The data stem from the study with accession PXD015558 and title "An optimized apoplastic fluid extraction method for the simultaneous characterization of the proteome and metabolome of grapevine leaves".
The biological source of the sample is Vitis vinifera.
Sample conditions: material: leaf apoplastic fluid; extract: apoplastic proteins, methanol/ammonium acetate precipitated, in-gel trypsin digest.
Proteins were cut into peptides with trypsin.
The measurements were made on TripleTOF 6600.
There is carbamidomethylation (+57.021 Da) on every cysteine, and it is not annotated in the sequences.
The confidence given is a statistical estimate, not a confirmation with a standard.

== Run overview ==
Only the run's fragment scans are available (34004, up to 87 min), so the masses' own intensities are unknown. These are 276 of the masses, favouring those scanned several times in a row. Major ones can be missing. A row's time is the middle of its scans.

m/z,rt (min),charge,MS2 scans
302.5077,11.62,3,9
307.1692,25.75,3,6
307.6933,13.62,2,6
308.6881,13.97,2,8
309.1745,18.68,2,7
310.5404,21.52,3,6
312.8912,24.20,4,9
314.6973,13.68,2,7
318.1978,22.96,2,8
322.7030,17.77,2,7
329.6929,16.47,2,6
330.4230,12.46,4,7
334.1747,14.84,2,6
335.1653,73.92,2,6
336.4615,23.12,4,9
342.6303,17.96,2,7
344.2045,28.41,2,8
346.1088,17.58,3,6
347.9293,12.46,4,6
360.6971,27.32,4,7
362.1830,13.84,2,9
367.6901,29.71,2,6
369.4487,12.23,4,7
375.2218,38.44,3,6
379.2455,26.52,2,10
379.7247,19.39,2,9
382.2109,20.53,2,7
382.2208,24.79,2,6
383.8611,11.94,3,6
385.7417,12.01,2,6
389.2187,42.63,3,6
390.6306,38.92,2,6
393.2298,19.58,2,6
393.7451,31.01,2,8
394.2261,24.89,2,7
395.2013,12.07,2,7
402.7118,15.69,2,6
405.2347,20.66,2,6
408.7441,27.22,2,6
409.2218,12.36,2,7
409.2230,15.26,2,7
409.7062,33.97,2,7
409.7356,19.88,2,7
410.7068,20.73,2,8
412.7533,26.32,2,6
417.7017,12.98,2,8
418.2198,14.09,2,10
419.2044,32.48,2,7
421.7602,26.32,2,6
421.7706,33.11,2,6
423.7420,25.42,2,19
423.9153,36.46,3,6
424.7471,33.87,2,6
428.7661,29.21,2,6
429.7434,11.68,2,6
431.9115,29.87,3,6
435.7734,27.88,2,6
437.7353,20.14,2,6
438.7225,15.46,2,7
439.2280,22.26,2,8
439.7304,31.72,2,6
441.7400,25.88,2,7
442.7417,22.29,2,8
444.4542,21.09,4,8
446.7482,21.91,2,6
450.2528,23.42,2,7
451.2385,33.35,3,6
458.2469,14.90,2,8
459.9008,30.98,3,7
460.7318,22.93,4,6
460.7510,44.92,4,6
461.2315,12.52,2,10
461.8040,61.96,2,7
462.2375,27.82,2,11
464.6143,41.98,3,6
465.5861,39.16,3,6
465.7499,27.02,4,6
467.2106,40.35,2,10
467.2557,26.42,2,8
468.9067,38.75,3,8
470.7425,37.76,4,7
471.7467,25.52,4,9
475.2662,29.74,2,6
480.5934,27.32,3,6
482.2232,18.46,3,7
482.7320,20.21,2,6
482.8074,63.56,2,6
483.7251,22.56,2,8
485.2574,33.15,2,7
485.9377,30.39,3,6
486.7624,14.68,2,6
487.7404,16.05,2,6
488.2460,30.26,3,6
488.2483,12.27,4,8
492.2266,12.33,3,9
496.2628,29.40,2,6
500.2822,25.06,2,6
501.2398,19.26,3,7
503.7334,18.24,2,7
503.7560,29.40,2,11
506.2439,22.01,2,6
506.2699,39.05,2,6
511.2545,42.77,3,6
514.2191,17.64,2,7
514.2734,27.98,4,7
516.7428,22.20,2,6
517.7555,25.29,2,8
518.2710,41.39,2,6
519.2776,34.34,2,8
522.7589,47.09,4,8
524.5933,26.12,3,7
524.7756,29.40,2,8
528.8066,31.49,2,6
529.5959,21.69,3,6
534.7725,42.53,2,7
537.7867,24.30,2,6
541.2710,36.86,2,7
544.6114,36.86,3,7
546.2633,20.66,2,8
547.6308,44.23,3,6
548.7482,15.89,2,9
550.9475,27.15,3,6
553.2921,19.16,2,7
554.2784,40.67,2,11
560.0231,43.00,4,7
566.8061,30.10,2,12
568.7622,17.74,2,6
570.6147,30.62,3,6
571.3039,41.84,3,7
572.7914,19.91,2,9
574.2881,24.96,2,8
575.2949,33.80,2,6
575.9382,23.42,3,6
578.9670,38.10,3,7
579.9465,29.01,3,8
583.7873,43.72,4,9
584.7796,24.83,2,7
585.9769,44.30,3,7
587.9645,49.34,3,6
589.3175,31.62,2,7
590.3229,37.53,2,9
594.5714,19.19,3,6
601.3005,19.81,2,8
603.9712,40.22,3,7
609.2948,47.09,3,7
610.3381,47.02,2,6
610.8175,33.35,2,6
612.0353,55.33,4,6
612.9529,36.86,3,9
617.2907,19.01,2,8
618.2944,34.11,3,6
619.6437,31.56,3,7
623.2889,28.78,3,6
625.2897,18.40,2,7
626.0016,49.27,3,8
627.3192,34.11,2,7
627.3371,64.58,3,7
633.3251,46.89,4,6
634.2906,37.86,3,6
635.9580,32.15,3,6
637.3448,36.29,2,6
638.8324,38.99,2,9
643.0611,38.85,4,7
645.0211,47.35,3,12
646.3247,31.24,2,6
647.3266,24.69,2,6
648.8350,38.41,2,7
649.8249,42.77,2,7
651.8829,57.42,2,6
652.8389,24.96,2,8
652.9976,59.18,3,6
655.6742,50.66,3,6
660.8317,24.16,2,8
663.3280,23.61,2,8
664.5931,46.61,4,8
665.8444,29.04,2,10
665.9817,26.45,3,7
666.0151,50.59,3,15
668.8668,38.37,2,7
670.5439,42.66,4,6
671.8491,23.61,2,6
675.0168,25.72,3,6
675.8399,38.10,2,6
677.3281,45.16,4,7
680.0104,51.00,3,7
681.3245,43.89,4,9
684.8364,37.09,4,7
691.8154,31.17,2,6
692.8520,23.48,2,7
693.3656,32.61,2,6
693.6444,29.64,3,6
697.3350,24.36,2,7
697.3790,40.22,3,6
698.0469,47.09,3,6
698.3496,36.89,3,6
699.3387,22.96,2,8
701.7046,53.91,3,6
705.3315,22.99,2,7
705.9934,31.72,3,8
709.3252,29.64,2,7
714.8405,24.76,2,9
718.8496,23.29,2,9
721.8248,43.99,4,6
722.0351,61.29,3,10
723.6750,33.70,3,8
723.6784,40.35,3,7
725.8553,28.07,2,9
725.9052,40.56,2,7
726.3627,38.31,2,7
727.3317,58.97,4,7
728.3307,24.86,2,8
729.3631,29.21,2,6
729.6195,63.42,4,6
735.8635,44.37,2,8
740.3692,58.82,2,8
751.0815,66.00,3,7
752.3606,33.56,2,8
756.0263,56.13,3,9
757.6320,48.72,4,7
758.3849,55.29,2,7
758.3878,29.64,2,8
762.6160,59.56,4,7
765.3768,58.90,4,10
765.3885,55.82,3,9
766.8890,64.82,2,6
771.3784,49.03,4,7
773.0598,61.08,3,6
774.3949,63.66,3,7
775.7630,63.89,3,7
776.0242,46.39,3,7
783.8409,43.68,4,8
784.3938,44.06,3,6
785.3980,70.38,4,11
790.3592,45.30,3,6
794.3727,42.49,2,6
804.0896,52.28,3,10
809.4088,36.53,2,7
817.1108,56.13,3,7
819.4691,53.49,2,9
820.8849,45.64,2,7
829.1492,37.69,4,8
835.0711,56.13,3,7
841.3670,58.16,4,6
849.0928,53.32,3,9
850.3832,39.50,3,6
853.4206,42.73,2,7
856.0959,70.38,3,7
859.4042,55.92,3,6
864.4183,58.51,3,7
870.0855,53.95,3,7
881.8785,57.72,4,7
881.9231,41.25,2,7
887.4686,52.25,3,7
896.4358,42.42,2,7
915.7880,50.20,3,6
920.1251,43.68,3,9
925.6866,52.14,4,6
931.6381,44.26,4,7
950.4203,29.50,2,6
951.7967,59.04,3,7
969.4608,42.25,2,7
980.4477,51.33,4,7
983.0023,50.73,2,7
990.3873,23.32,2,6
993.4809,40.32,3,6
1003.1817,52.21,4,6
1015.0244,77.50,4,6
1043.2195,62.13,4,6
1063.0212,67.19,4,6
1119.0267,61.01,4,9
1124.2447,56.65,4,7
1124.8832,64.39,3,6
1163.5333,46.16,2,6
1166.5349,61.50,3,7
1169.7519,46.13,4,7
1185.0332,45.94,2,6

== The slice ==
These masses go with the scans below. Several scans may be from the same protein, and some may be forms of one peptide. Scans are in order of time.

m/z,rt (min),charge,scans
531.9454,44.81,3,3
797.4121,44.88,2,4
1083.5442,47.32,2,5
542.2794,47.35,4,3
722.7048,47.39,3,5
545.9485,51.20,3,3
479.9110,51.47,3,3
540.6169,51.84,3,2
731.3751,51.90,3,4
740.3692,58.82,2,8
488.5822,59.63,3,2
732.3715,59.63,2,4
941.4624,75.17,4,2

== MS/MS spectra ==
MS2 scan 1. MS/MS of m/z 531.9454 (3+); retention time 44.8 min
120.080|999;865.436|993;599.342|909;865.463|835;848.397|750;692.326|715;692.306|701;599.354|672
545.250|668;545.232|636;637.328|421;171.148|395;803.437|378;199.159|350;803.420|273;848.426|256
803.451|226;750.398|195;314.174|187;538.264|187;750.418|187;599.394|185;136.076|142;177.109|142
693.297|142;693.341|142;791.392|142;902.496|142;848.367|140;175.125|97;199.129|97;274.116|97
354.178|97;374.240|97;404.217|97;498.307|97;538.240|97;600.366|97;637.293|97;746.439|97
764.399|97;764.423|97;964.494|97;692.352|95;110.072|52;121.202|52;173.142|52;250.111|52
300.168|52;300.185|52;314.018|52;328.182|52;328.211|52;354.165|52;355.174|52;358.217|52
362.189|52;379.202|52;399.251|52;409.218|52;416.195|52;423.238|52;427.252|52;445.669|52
Peak labels: F immonium at 120.08 | y5^2+ at 300.19 | PQQ internal at 354.18 | y3 at 374.24 | b7-17^2+ at 416.20 | b9-17^2+ at 538.26 | b4 at 545.25 | y5 at 599.35 | y5 isotope at 600.37 | b5 at 692.31 | y6 at 746.44 | b6 at 791.39 | y7 at 803.44 | b7 at 848.40 | y8 at 902.50
First choice: RSWDFVGFPQQVK
Confidence: very high

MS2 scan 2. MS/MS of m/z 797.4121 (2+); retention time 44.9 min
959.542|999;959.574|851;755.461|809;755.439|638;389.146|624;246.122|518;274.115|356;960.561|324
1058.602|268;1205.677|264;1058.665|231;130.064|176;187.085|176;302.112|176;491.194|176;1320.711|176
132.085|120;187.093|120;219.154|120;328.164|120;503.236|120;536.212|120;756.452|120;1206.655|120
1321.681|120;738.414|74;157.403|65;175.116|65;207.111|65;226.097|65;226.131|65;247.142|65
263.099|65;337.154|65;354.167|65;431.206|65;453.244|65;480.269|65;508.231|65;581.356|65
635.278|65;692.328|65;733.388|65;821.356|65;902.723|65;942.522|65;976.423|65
Peak labels: y1 at 175.12 | a2 at 246.12 | FV internal at 247.14 | DF internal at 263.10 | b2 at 274.12 | WD internal at 302.11 | b3 at 389.15 | PQQV internal at 453.24 | y8^2+ at 480.27 | b4 at 536.21 | b5 at 635.28 | b6 at 692.33 | y6-17 at 738.41 | y6 at 755.46 | y6 isotope at 756.45 | b7-18 at 821.36 | y8-17 at 942.52 | y8 at 959.54 | y8 isotope at 960.56 | y9 at 1058.60 | y10 at 1205.68 | y11 at 1320.71
First choice: SWDFVGFPQQVKR
Confidence: very high

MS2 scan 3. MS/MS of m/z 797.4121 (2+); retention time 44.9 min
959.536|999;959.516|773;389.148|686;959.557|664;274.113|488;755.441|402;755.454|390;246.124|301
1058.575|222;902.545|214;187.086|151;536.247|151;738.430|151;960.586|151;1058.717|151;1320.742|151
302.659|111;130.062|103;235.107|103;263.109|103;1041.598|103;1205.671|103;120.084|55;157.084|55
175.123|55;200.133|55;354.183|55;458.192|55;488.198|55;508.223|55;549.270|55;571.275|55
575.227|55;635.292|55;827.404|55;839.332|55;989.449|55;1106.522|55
Same precursor as scan 2 and at about the same time. Recurring here: that scan's b2, b3, b5, y6, y8 and y10.
Peak labels: y1 at 175.12 | DF-28 internal at 235.11 | a2 at 246.12 | DF internal at 263.11 | b2 at 274.11 | PQQ internal at 354.18 | b3 at 389.15 | b5 at 635.29 | y6-17 at 738.43 | y6 at 755.45 | y7 at 902.55 | y8 at 959.54 | y9-17 at 1041.60 | y9 at 1058.58 | y10 at 1205.67 | y11 at 1320.74
First choice: SWDFVGFPQQVKR
Confidence: very high

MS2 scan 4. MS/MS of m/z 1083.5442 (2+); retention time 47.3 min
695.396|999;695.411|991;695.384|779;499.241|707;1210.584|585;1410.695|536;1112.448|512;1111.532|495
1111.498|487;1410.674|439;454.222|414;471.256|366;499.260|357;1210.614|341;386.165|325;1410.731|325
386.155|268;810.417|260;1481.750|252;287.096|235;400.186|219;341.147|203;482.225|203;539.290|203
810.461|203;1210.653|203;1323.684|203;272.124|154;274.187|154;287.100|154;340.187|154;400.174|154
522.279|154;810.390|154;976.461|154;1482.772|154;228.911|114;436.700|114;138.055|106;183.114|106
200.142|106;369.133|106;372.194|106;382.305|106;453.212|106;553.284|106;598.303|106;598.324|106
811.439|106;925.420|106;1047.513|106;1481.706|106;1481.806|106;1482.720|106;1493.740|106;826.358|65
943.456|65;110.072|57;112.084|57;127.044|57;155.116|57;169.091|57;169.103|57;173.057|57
Peak labels: H immonium at 110.07 | R-17 immonium at 112.08 | b3 at 272.12 | y2 at 274.19 | GDN internal at 287.10 | b4-17 at 369.13 | b4 at 386.17 | GDNI internal at 400.19 | a5 at 471.26 | b5-17 at 482.23 | b5 at 499.26 | y4-17 at 522.28 | y4 at 539.29 | b6 at 598.32 | y6 at 695.40 | y7 at 810.42 | y8 at 925.42 | y9 at 1111.53 | y10 at 1210.58 | y11 at 1323.68 | y12 at 1410.70 | y13 at 1481.75 | y13 isotope at 1482.77
First choice: VGDNIVSASLVWDDGVHQVR
Confidence: high

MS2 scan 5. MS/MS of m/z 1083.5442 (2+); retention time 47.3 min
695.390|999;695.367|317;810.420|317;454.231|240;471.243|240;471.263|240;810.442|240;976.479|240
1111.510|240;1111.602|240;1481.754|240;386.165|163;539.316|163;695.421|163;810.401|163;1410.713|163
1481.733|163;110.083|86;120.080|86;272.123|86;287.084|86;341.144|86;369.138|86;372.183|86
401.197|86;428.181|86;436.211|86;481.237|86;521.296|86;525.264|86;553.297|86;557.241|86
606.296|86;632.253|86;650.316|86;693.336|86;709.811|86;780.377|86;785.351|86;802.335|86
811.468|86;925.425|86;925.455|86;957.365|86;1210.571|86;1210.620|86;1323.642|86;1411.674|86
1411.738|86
The same precursor as scan 4 and at about the same time. Recurring here: scan 4's b3, b4, y6, y7, y9, y12 and y13.
Peak labels: b3 at 272.12 | b4-17 at 369.14 | b4 at 386.17 | b5-18 at 481.24 | y4-18 at 521.30 | y4 at 539.32 | y6 at 695.39 | y7 at 810.42 | y8 at 925.46 | y9 at 1111.51 | y10 at 1210.62 | y11 at 1323.64 | y12 at 1410.71 | y12 isotope at 1411.74 | y13 at 1481.75
First choice: VGDNIVSASLVWDDGVHQVR
Confidence: high

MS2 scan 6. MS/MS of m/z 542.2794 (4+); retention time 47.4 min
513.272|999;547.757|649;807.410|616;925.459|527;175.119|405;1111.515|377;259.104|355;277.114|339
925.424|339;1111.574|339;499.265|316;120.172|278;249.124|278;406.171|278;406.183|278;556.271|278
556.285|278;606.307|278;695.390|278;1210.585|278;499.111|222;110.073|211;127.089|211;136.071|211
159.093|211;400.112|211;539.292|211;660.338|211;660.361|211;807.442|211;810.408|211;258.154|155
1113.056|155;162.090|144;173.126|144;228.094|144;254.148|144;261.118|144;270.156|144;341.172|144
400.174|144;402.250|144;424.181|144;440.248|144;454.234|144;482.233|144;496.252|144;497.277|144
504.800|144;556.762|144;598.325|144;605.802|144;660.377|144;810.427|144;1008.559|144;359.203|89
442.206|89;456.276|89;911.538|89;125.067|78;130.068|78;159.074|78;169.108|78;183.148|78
Same neutral mass as scan 4, at another charge and at about the same time. The peaks in common include that scan's b5, b6, y4, y6, y7, y9 and y10.
Peak labels: H immonium at 110.07 | W immonium at 159.09 | y1 at 175.12 | y4^2+ at 270.16 | y3 at 402.25 | y8-18^2+ at 454.23 | b5-17 at 482.23 | b5 at 499.27 | y4 at 539.29 | y9-17^2+ at 547.76 | y9^2+ at 556.27 | b6 at 598.33 | y10^2+ at 605.80 | y6 at 695.39 | y7 at 810.43 | y8 at 925.46 | y9 at 1111.52 | y10 at 1210.59
First choice: VGDNIVSASLVWDDGVHQVR
Confidence: very high

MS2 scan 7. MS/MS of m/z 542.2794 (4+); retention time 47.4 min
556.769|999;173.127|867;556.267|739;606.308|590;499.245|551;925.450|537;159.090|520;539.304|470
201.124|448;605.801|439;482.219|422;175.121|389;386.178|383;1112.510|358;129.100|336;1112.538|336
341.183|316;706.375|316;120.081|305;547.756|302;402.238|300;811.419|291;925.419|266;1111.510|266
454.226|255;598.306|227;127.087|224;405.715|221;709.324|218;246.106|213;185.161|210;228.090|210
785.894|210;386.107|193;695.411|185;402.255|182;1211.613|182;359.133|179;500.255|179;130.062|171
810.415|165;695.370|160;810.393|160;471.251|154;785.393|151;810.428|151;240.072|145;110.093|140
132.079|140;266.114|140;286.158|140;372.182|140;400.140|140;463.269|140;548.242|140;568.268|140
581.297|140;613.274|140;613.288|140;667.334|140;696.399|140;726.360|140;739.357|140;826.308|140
The same precursor as scan 6 and at about the same time. Recurring here: that scan's y1, y4, y7, y8, y9, y9^2+ and y10^2+.
Peak labels: a2 at 129.10 | W immonium at 159.09 | SL-28 internal at 173.13 | y1 at 175.12 | SL internal at 201.12 | SAS internal at 246.11 | VW internal at 286.16 | b4 at 386.18 | y3 at 402.24 | y7^2+ at 405.72 | y8-18^2+ at 454.23 | a5 at 471.25 | b5-17 at 482.22 | b5 at 499.25 | b5 isotope at 500.26 | y4 at 539.30 | y9-17^2+ at 547.76 | y9^2+ at 556.27 | y9^2+ isotope at 556.77 | b6-17 at 581.30 | b6 at 598.31 | y10^2+ at 605.80 | y10^2+ isotope at 606.31 | b7-18 at 667.33 | y6 at 695.41 | b8-17 at 739.36 | y7 at 810.43 | y8 at 925.45 | y9 at 1111.51 | y9 isotope at 1112.51
First choice: VGDNIVSASLVWDDGVHQVR
Confidence: very high

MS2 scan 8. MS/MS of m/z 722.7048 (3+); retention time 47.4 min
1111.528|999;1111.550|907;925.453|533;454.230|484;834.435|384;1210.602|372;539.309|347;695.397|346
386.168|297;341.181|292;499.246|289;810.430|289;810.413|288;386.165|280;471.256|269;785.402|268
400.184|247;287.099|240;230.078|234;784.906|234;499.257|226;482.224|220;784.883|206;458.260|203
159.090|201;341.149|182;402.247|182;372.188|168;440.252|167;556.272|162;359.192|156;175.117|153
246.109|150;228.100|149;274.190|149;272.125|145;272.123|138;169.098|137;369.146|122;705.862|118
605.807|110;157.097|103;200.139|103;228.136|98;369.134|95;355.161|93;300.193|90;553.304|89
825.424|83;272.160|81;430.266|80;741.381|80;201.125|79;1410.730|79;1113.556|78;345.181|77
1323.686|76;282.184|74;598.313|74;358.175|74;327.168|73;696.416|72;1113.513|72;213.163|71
The same neutral mass as scan 6, in a different charge state and at about the same time. Recurring here: that scan's y3, y6, y7, y8, y9, y9^2+, y10 and y10^2+.
Peak labels: b2 at 157.10 | W immonium at 159.09 | y1 at 175.12 | NI-28 internal at 200.14 | SL internal at 201.13 | IV internal at 213.16 | SAS-18 internal at 228.10 | NI internal at 228.14 | DN internal at 230.08 | SAS internal at 246.11 | b3 at 272.13 | ASL internal at 272.16 | y2 at 274.19 | IVS-18 internal at 282.18 | GDN internal at 287.10 | IVS internal at 300.19 | VSAS internal at 345.18 | a4 at 358.18 | SASL internal at 359.19 | b4-17 at 369.15 | b4 at 386.17 | GDNI internal at 400.18 | y3 at 402.25 | y8-18^2+ at 454.23 | a5 at 471.26 | b5-17 at 482.22 | b5 at 499.25 | y4 at 539.31 | y9^2+ at 556.27 | b6 at 598.31 | y10^2+ at 605.81 | y6 at 695.40 | y12^2+ at 705.86 | y13^2+ at 741.38 | y14^2+ at 784.88 | y7 at 810.43 | b9-18 at 825.42 | y15^2+ at 834.44 | y8 at 925.45 | y9 at 1111.53 | y10 at 1210.60 | y11 at 1323.69 | y12 at 1410.73
First choice: VGDNIVSASLVWDDGVHQVR
Confidence: very high

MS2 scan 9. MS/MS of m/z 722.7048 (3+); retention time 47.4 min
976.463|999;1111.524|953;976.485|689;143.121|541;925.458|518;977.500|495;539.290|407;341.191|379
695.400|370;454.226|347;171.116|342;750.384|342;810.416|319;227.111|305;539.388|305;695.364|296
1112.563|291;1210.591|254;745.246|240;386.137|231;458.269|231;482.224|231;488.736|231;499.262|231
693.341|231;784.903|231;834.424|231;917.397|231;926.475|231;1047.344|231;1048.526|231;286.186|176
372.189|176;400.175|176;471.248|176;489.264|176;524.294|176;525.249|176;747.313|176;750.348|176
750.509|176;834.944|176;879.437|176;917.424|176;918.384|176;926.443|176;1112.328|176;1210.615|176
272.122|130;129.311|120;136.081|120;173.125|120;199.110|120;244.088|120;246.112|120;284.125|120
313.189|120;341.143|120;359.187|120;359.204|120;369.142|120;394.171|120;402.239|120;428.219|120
The same precursor as scan 8 and at about the same time. Recurring here: that scan's b3, y3, y6, y7, y8, y9, y10 and y15^2+.
Peak labels: SAS internal at 246.11 | b3 at 272.12 | SASL internal at 359.19 | b4-17 at 369.14 | GDNI internal at 400.18 | y3 at 402.24 | y8-18^2+ at 454.23 | a5 at 471.25 | b5-17 at 482.22 | b5 at 499.26 | y4 at 539.29 | y6 at 695.40 | y14^2+ at 784.90 | y7 at 810.42 | y15^2+ at 834.42 | y8 at 925.46 | y8 isotope at 926.48 | y9 at 1111.52 | y10 at 1210.59
First choice: VGDNIVSASLVWDDGVHQVR
Confidence: very high

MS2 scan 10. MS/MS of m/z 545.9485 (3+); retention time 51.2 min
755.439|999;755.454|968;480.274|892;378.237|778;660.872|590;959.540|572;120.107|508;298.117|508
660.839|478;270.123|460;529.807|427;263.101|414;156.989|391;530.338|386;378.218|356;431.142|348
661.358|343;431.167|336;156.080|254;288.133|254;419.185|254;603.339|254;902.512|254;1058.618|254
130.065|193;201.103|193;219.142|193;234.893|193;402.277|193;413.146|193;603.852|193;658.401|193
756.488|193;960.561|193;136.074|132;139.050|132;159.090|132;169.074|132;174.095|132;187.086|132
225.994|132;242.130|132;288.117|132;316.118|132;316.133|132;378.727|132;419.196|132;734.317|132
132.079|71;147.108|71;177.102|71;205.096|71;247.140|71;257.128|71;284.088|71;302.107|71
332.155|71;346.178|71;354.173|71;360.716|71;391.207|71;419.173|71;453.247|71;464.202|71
Against scan 2, the neutral mass is about 42.01 Da heavier. The peaks in common include that scan's y6, y8, y8^2+ and y9. Shifted by that mass: that scan's b2 to 316.13, b3 to 431.17.
Peak labels: W immonium at 159.09 | GF-28 internal at 177.10 | GF internal at 205.10 | QQ internal at 257.13 | DF internal at 263.10 | a2 at 288.13 | b2-18 at 298.12 | b2 at 316.13 | PQQ internal at 354.17 | y6^2+ at 378.24 | y3 at 402.28 | b3-18 at 413.15 | DFVG internal at 419.20 | b3 at 431.17 | PQQV internal at 453.25 | y8^2+ at 480.27 | y9^2+ at 529.81 | y4 at 530.34 | y10^2+ at 603.34 | y5 at 658.40 | y11^2+ at 660.87 | b6 at 734.32 | y6 at 755.45 | y7 at 902.51 | y8 at 959.54 | y9 at 1058.62
First choice: (ac)-SWDFVGFPQQVKR
Confidence: moderate

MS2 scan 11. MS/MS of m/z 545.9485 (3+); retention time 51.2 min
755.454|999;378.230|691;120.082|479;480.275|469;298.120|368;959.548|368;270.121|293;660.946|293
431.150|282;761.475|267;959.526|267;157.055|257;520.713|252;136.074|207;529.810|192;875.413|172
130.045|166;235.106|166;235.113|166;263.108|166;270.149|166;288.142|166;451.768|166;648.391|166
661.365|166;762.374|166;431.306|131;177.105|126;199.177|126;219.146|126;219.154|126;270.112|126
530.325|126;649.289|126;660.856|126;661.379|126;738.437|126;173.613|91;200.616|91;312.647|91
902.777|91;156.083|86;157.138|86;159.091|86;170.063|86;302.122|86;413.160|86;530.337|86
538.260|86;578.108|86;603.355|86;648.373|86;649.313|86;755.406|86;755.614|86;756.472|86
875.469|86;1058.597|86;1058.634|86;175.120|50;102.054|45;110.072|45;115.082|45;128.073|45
Compared with scan 2, the neutral mass is about 42.01 Da heavier. The peaks in common include that scan's y1, y6, y8, y8^2+ and y9. Moved by the same mass: scan 2's b3 to 431.15.
Peak labels: a1 at 102.05 | F immonium at 120.08 | b1 at 130.05 | W immonium at 159.09 | y1 at 175.12 | a2 at 288.14 | b2-18 at 298.12 | y6^2+ at 378.23 | b3 at 431.15 | y7^2+ at 451.77 | y8^2+ at 480.28 | y9^2+ at 529.81 | y4 at 530.34 | y10^2+ at 603.36 | y11^2+ at 660.86 | y11^2+ isotope at 661.37 | y6-17 at 738.44 | y6 at 755.45 | y8 at 959.55 | y9 at 1058.60
First choice: (ac)-SWDFVGFPQQVKR
Confidence: high

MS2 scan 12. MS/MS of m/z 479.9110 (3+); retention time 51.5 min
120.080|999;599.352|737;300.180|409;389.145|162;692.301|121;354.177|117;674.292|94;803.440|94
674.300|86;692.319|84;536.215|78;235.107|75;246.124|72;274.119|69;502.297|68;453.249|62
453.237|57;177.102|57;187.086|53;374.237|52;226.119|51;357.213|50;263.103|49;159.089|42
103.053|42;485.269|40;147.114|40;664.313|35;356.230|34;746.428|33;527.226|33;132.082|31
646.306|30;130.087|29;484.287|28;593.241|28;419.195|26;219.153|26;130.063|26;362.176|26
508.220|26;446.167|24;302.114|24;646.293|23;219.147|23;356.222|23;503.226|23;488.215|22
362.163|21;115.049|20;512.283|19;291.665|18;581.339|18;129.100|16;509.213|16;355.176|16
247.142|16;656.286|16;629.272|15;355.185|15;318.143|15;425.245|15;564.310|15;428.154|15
Relative to scan 2, the neutral mass is about 156.10 Da lighter. The peaks in common include scan 2's b2, b3 and b4. Moved by the same mass: scan 2's y6 to 599.35 (y5 here), y8 to 803.44 (y7 here).
Peak labels: F immonium at 120.08 | y1-18 at 129.10 | y1-17 at 130.09 | y1 at 147.11 | W immonium at 159.09 | FV-28 internal at 219.15 | PQ internal at 226.12 | DF-28 internal at 235.11 | a2 at 246.12 | FV internal at 247.14 | DF internal at 263.10 | b2 at 274.12 | y5-17^2+ at 291.67 | y5^2+ at 300.18 | WD internal at 302.11 | PQQ internal at 354.18 | PQQ internal isotope at 355.18 | PQQ internal isotope at 355.19 | y3-18 at 356.23 | y3-17 at 357.21 | DFV internal at 362.18 | y3 at 374.24 | b3 at 389.15 | DFVG internal at 419.20 | PQQV internal at 453.25 | y4-18 at 484.29 | y4-17 at 485.27 | y4 at 502.30 | a4 at 508.22 | b4 at 536.22 | y5 at 599.35 | a6 at 664.31 | b6-18 at 674.29 | b6 at 692.30 | y6 at 746.43 | y7 at 803.44
First choice: SWDFVGFPQQVK
Confidence: very high

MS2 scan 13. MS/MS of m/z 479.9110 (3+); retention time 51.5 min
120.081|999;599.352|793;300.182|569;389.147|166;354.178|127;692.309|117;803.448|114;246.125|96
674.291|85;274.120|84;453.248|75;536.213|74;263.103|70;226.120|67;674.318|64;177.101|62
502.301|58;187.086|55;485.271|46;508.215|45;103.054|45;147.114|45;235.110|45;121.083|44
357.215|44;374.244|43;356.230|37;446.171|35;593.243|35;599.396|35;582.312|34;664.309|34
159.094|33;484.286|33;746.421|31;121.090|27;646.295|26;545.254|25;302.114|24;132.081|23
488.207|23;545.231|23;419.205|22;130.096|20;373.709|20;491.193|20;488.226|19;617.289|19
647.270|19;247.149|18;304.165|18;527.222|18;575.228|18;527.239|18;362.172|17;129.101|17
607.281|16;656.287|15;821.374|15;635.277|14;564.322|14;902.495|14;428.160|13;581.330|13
The same precursor as scan 12 and at about the same time. The peaks in common include that scan's b6, y1, y3, y4, y5, y5^2+, y6 and y7.
Peak labels: F immonium at 120.08 | F immonium isotope at 121.08 | y1-18 at 129.10 | y1 at 147.11 | W immonium at 159.09 | PQ internal at 226.12 | DF-28 internal at 235.11 | a2 at 246.13 | FV internal at 247.15 | DF internal at 263.10 | b2 at 274.12 | y5^2+ at 300.18 | WD internal at 302.11 | FVG internal at 304.17 | PQQ internal at 354.18 | y3-18 at 356.23 | y3-17 at 357.22 | DFV internal at 362.17 | y6^2+ at 373.71 | y3 at 374.24 | b3 at 389.15 | PQQV internal at 453.25 | y4-18 at 484.29 | y4-17 at 485.27 | y4 at 502.30 | a4 at 508.22 | b4 at 536.21 | y5 at 599.35 | b5 at 635.28 | a6 at 664.31 | b6-18 at 674.29 | b6 at 692.31 | y6 at 746.42 | y7 at 803.45 | b7-18 at 821.37 | y8 at 902.50
First choice: SWDFVGFPQQVK
Confidence: very high

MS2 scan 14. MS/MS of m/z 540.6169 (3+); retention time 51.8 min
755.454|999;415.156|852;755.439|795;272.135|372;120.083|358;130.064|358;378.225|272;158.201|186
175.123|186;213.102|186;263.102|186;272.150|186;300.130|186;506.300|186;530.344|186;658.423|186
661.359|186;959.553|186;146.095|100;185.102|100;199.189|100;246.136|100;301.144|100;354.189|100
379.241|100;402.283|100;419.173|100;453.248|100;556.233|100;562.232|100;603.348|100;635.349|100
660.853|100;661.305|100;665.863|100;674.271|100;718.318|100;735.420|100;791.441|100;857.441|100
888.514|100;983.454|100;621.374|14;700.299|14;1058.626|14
Relative to scan 2, this peptide measures about 26.02 Da heavier. Recurring here: scan 2's y6 and y8. Shifted by that mass: that scan's b2 to 300.13, b3 to 415.16, b4 to 562.23, b5 to 661.31.
Peak labels: F immonium at 120.08 | y1 at 175.12 | DF internal at 263.10 | a2 at 272.14 | b2 at 300.13 | y6^2+ at 378.23 | y3 at 402.28 | b3 at 415.16 | PQQV internal at 453.25 | y4 at 530.34 | b4 at 562.23 | y10^2+ at 603.35 | y5 at 658.42 | y11^2+ at 660.85 | b5 at 661.31 | b6-18 at 700.30 | b6 at 718.32 | y6 at 755.45 | y8 at 959.55 | y9 at 1058.63
First choice: (+26)-SWDFVGFPQQVKR
Confidence: high

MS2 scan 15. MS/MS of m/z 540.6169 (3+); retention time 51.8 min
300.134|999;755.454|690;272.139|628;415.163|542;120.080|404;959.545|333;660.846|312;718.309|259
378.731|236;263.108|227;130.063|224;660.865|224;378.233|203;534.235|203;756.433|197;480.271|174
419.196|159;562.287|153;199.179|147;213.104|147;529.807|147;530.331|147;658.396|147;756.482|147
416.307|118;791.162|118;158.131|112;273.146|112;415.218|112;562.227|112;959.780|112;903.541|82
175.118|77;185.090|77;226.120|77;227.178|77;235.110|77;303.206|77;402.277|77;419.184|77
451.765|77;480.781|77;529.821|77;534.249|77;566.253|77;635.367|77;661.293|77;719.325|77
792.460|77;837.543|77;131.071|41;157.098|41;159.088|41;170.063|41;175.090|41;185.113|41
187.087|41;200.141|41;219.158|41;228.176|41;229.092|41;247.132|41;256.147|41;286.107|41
Same precursor as scan 14 and at about the same time. Recurring here: scan 14's b5, b6, y1, y3, y6, y6^2+, y8 and y11^2+.
Peak labels: F immonium at 120.08 | VG internal at 157.10 | y1 at 175.12 | PQ internal at 226.12 | a2 at 272.14 | a2 isotope at 273.15 | b2 at 300.13 | y2 at 303.21 | y6^2+ at 378.23 | y3 at 402.28 | b3 at 415.16 | DFVG internal at 419.20 | y7^2+ at 451.77 | y8^2+ at 480.27 | y8^2+ isotope at 480.78 | y9^2+ at 529.81 | y4 at 530.33 | a4 at 534.24 | b4 at 562.23 | y5 at 658.40 | y11^2+ at 660.87 | b5 at 661.29 | b6 at 718.31 | y6 at 755.45 | y8 at 959.55
First choice: (+26)-SWDFVGFPQQVKR
Confidence: high

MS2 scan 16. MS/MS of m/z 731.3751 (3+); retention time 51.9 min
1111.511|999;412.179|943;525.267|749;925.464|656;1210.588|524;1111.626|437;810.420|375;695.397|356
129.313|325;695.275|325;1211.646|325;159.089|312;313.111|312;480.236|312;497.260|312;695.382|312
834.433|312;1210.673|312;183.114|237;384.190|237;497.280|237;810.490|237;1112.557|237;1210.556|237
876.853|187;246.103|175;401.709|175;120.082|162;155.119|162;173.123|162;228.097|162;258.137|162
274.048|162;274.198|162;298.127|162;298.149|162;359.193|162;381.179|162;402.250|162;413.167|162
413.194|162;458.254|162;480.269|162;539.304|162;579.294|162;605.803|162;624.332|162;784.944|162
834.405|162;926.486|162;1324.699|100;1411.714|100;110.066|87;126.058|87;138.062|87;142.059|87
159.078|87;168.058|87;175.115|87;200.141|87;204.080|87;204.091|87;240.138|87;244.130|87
Relative to scan 8, this peptide measures about 26.01 Da heavier. Shared peaks include that scan's y4, y6, y7, y8, y9, y10, y10^2+ and y15^2+. Shifted by that mass: scan 8's b2 to 183.11, b4 to 412.18, b5 to 525.27, b6 to 624.33.
Peak labels: a2 at 155.12 | SA internal at 159.08 | W immonium at 159.09 | y1 at 175.12 | b2 at 183.11 | y2 at 274.20 | b3 at 298.15 | SASL internal at 359.19 | a4 at 384.19 | y3 at 402.25 | b4 at 412.18 | a5 at 497.28 | b5 at 525.27 | y4 at 539.30 | y10^2+ at 605.80 | b6 at 624.33 | y6 at 695.40 | y7 at 810.42 | y15^2+ at 834.43 | y8 at 925.46 | y9 at 1111.51 | y10 at 1210.59
First choice: (+26)-VGDNIVSASLVWDDGVHQVR
Confidence: high

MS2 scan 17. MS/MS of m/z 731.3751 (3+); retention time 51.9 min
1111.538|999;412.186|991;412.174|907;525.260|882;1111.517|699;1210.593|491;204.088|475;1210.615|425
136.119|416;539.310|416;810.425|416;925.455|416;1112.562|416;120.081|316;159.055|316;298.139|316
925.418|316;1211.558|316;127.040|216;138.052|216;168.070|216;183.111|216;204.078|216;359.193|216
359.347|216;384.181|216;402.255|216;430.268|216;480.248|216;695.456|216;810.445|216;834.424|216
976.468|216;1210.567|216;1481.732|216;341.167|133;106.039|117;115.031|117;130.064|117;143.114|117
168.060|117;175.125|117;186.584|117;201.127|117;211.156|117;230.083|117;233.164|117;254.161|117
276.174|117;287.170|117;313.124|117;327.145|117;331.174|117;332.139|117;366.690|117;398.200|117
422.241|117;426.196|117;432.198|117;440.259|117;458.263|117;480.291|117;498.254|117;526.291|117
Same precursor as scan 16 and at about the same time. Recurring here: that scan's b4, b5, y3, y4, y7, y8, y10 and y15^2+.
Peak labels: y1 at 175.13 | b2 at 183.11 | b3 at 298.14 | SASL internal at 359.19 | y3 at 402.26 | b4 at 412.19 | b5 at 525.26 | y4 at 539.31 | y7 at 810.43 | y15^2+ at 834.42 | y8 at 925.46 | y9 at 1111.54 | y10 at 1210.59 | y13 at 1481.73
First choice: (+26)-VGDNIVSASLVWDDGVHQVR
Confidence: high

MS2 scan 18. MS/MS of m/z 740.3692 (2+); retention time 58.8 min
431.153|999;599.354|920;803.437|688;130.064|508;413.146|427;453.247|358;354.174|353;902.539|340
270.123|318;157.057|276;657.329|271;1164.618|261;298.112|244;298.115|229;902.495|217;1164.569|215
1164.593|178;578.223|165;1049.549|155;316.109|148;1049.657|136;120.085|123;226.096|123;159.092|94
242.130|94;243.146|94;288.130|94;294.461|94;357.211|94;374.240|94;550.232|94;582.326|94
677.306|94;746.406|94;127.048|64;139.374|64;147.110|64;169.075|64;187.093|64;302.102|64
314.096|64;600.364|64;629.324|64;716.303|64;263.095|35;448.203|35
Relative to scan 12, the neutral mass is about 42.01 Da heavier. Shared peaks include scan 12's y1, y3, y5 and y7. Moved by the same mass: scan 12's b3 to 431.15, b4 to 578.22.
Peak labels: y1 at 147.11 | W immonium at 159.09 | a2 at 288.13 | b2-18 at 298.12 | PQQ internal at 354.17 | y3-17 at 357.21 | y3 at 374.24 | b3-18 at 413.15 | b3 at 431.15 | PQQV internal at 453.25 | a4 at 550.23 | b4 at 578.22 | y5-17 at 582.33 | y5 at 599.35 | y5 isotope at 600.36 | b5 at 677.31 | b6-18 at 716.30 | y6 at 746.41 | y7 at 803.44 | y8 at 902.50 | y9 at 1049.55 | y10 at 1164.59
First choice: (ac)-SWDFVGFPQQVK
Confidence: high

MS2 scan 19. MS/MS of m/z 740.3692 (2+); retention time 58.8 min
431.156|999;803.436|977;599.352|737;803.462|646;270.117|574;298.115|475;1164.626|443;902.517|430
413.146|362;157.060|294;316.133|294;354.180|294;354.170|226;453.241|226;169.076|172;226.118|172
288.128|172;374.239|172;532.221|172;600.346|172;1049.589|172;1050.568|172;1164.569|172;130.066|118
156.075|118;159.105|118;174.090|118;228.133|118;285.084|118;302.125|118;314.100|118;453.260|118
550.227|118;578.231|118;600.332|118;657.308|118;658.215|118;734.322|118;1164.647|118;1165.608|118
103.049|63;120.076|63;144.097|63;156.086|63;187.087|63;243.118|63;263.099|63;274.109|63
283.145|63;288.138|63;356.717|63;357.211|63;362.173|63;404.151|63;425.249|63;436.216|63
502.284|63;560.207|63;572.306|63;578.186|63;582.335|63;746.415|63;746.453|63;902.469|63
The same precursor as scan 18 and at about the same time. The peaks in common include scan 18's b3, b4, y3, y5, y6 and y7.
Peak labels: PQ internal at 226.12 | QV internal at 228.13 | DF internal at 263.10 | a2 at 288.14 | b2-18 at 298.12 | b2 at 316.13 | PQQ internal at 354.18 | y3-17 at 357.21 | DFV internal at 362.17 | y3 at 374.24 | b3-18 at 413.15 | b3 at 431.16 | PQQV internal at 453.24 | y4 at 502.28 | a4 at 550.23 | b4-18 at 560.21 | b4 at 578.23 | y5-17 at 582.34 | y5 at 599.35 | y5 isotope at 600.35 | b6 at 734.32 | y6 at 746.42 | y7 at 803.44 | y8 at 902.52 | y9 at 1049.59 | y10 at 1164.63
First choice: (ac)-SWDFVGFPQQVK
Confidence: moderate

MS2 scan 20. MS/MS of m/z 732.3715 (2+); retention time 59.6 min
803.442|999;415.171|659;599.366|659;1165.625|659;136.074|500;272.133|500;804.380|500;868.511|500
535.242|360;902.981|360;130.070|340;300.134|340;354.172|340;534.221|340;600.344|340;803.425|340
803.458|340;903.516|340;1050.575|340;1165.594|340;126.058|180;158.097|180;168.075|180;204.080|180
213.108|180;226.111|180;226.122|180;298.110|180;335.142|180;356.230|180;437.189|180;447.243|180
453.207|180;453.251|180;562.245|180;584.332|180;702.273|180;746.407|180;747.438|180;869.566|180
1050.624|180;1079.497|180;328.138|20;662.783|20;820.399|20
Against scan 12, this peptide measures about 26.02 Da heavier. The peaks in common include scan 12's y5 and y7. Moved by the same mass: that scan's b2 to 300.13, b3 to 415.17, b4 to 562.25.
Peak labels: a2 at 272.13 | b2 at 300.13 | y3-18 at 356.23 | b3 at 415.17 | PQQV internal at 453.25 | b4 at 562.25 | y5 at 599.37 | y6 at 746.41 | y7 at 803.44
First choice: (+26)-SWDFVGFPQQVK
Confidence: high

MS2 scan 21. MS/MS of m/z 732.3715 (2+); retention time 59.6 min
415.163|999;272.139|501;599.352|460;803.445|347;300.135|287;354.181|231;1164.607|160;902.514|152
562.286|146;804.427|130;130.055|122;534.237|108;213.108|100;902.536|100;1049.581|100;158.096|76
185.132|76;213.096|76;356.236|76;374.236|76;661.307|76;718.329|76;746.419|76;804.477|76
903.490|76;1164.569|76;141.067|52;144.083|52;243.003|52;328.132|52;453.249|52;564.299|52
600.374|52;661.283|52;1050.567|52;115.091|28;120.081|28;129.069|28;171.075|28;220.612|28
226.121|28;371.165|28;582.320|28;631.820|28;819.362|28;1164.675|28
Same precursor as scan 20 and at about the same time. Shared peaks include scan 20's b2, b3, y5, y6 and y7.
Peak labels: F immonium at 120.08 | PQ internal at 226.12 | a2 at 272.14 | b2 at 300.14 | PQQ internal at 354.18 | y3-18 at 356.24 | y3 at 374.24 | b3 at 415.16 | PQQV internal at 453.25 | y5-17 at 582.32 | y5 at 599.35 | b5 at 661.31 | b6 at 718.33 | y6 at 746.42 | y7 at 803.45 | y8 at 902.51 | y9 at 1049.58 | y9 isotope at 1050.57 | y10 at 1164.61
First choice: (+26)-SWDFVGFPQQVK
Confidence: high

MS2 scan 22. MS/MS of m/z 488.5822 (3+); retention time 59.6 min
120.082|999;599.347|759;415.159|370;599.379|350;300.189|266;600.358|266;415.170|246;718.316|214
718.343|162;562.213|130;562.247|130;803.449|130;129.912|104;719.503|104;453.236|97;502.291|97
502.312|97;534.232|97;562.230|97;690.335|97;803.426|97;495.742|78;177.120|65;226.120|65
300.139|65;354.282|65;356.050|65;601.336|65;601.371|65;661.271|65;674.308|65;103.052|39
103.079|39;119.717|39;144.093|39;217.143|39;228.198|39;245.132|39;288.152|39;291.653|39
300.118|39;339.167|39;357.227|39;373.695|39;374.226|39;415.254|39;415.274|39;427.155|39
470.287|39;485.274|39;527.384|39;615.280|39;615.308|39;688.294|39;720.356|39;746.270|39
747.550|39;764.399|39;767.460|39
The same neutral mass as scan 21, in a different charge state and at about the same time. Recurring here: that scan's b2, b3, b6, y3, y5 and y7.
Peak labels: F immonium at 120.08 | PQ internal at 226.12 | FP internal at 245.13 | b2 at 300.14 | y5^2+ at 300.19 | y3-17 at 357.23 | y3 at 374.23 | b3 at 415.16 | y4-17 at 485.27 | y4 at 502.29 | a4 at 534.23 | b4 at 562.23 | y5 at 599.35 | y5 isotope at 600.36 | y5 2nd isotope at 601.37 | b6 at 718.32 | y7 at 803.45
First choice: (+26)-SWDFVGFPQQVK
Confidence: high

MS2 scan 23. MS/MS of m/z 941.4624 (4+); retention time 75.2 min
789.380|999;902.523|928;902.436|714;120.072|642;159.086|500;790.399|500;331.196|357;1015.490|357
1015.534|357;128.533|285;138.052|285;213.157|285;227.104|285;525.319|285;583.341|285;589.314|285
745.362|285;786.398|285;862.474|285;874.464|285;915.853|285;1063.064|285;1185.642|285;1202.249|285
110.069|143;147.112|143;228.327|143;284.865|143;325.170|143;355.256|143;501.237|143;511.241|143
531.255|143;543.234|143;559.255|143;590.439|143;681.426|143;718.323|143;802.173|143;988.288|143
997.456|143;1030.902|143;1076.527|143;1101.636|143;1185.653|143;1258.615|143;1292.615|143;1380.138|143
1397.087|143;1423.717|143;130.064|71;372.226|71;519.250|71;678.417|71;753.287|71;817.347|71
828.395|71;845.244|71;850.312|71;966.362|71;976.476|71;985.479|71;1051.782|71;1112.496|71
Peak labels: y1 at 147.11 | y3 at 331.20 | y5 at 525.32 | y8 at 786.40 | b7 at 789.38 | a8 at 874.46 | b8 at 902.44 | y18^2+ at 997.46 | b9 at 1015.53 | b11 at 1185.64 | y12 at 1292.62
First choice: RTSIESDIIIGVLDSGIWPESDSFDDEGFGPPPSK
Confidence: high

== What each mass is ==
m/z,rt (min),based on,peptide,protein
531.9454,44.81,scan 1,RSWDFVGFPQQVK,Cucumisin (F6HNS9)
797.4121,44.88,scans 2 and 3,SWDFVGFPQQVKR,Cucumisin (F6HNS9)
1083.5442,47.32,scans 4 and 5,VGDNIVSASLVWDDGVHQVR,a variant or close relative of Cucumisin (F6HNS9)
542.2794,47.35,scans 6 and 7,VGDNIVSASLVWDDGVHQVR,a variant or close relative of Cucumisin (F6HNS9)
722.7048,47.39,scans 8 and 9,VGDNIVSASLVWDDGVHQVR,a variant or close relative of Cucumisin (F6HNS9)
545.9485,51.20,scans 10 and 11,(ac)-SWDFVGFPQQVKR,Cucumisin (F6HNS9)
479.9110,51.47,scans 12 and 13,SWDFVGFPQQVK,Cucumisin (F6HNS9)
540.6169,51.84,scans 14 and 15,(+26)-SWDFVGFPQQVKR,Cucumisin (F6HNS9)
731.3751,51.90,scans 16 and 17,(+26)-VGDNIVSASLVWDDGVHQVR,a variant or close relative of Cucumisin (F6HNS9)
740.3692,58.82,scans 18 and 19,(ac)-SWDFVGFPQQVK,Cucumisin (F6HNS9)
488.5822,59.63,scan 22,(+26)-SWDFVGFPQQVK,Cucumisin (F6HNS9)
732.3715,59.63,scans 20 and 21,(+26)-SWDFVGFPQQVK,Cucumisin (F6HNS9)
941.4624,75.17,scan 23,RTSIESDIIIGVLDSGIWPESDSFDDEGFGPPPSK,Cucumisin (F6HNS9)

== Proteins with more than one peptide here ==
- Scans 1, 2, 3, 4, 5, 6, 7, 8, 9, 11, 12, 13, 14, 15, 16, 17, 18, 20, 21, 22 and 23: 5 peptides of Cucumisin (VIT_13s0019g02490, F6HNS9) or of its close relatives. Scans 10 and 19 may belong here too.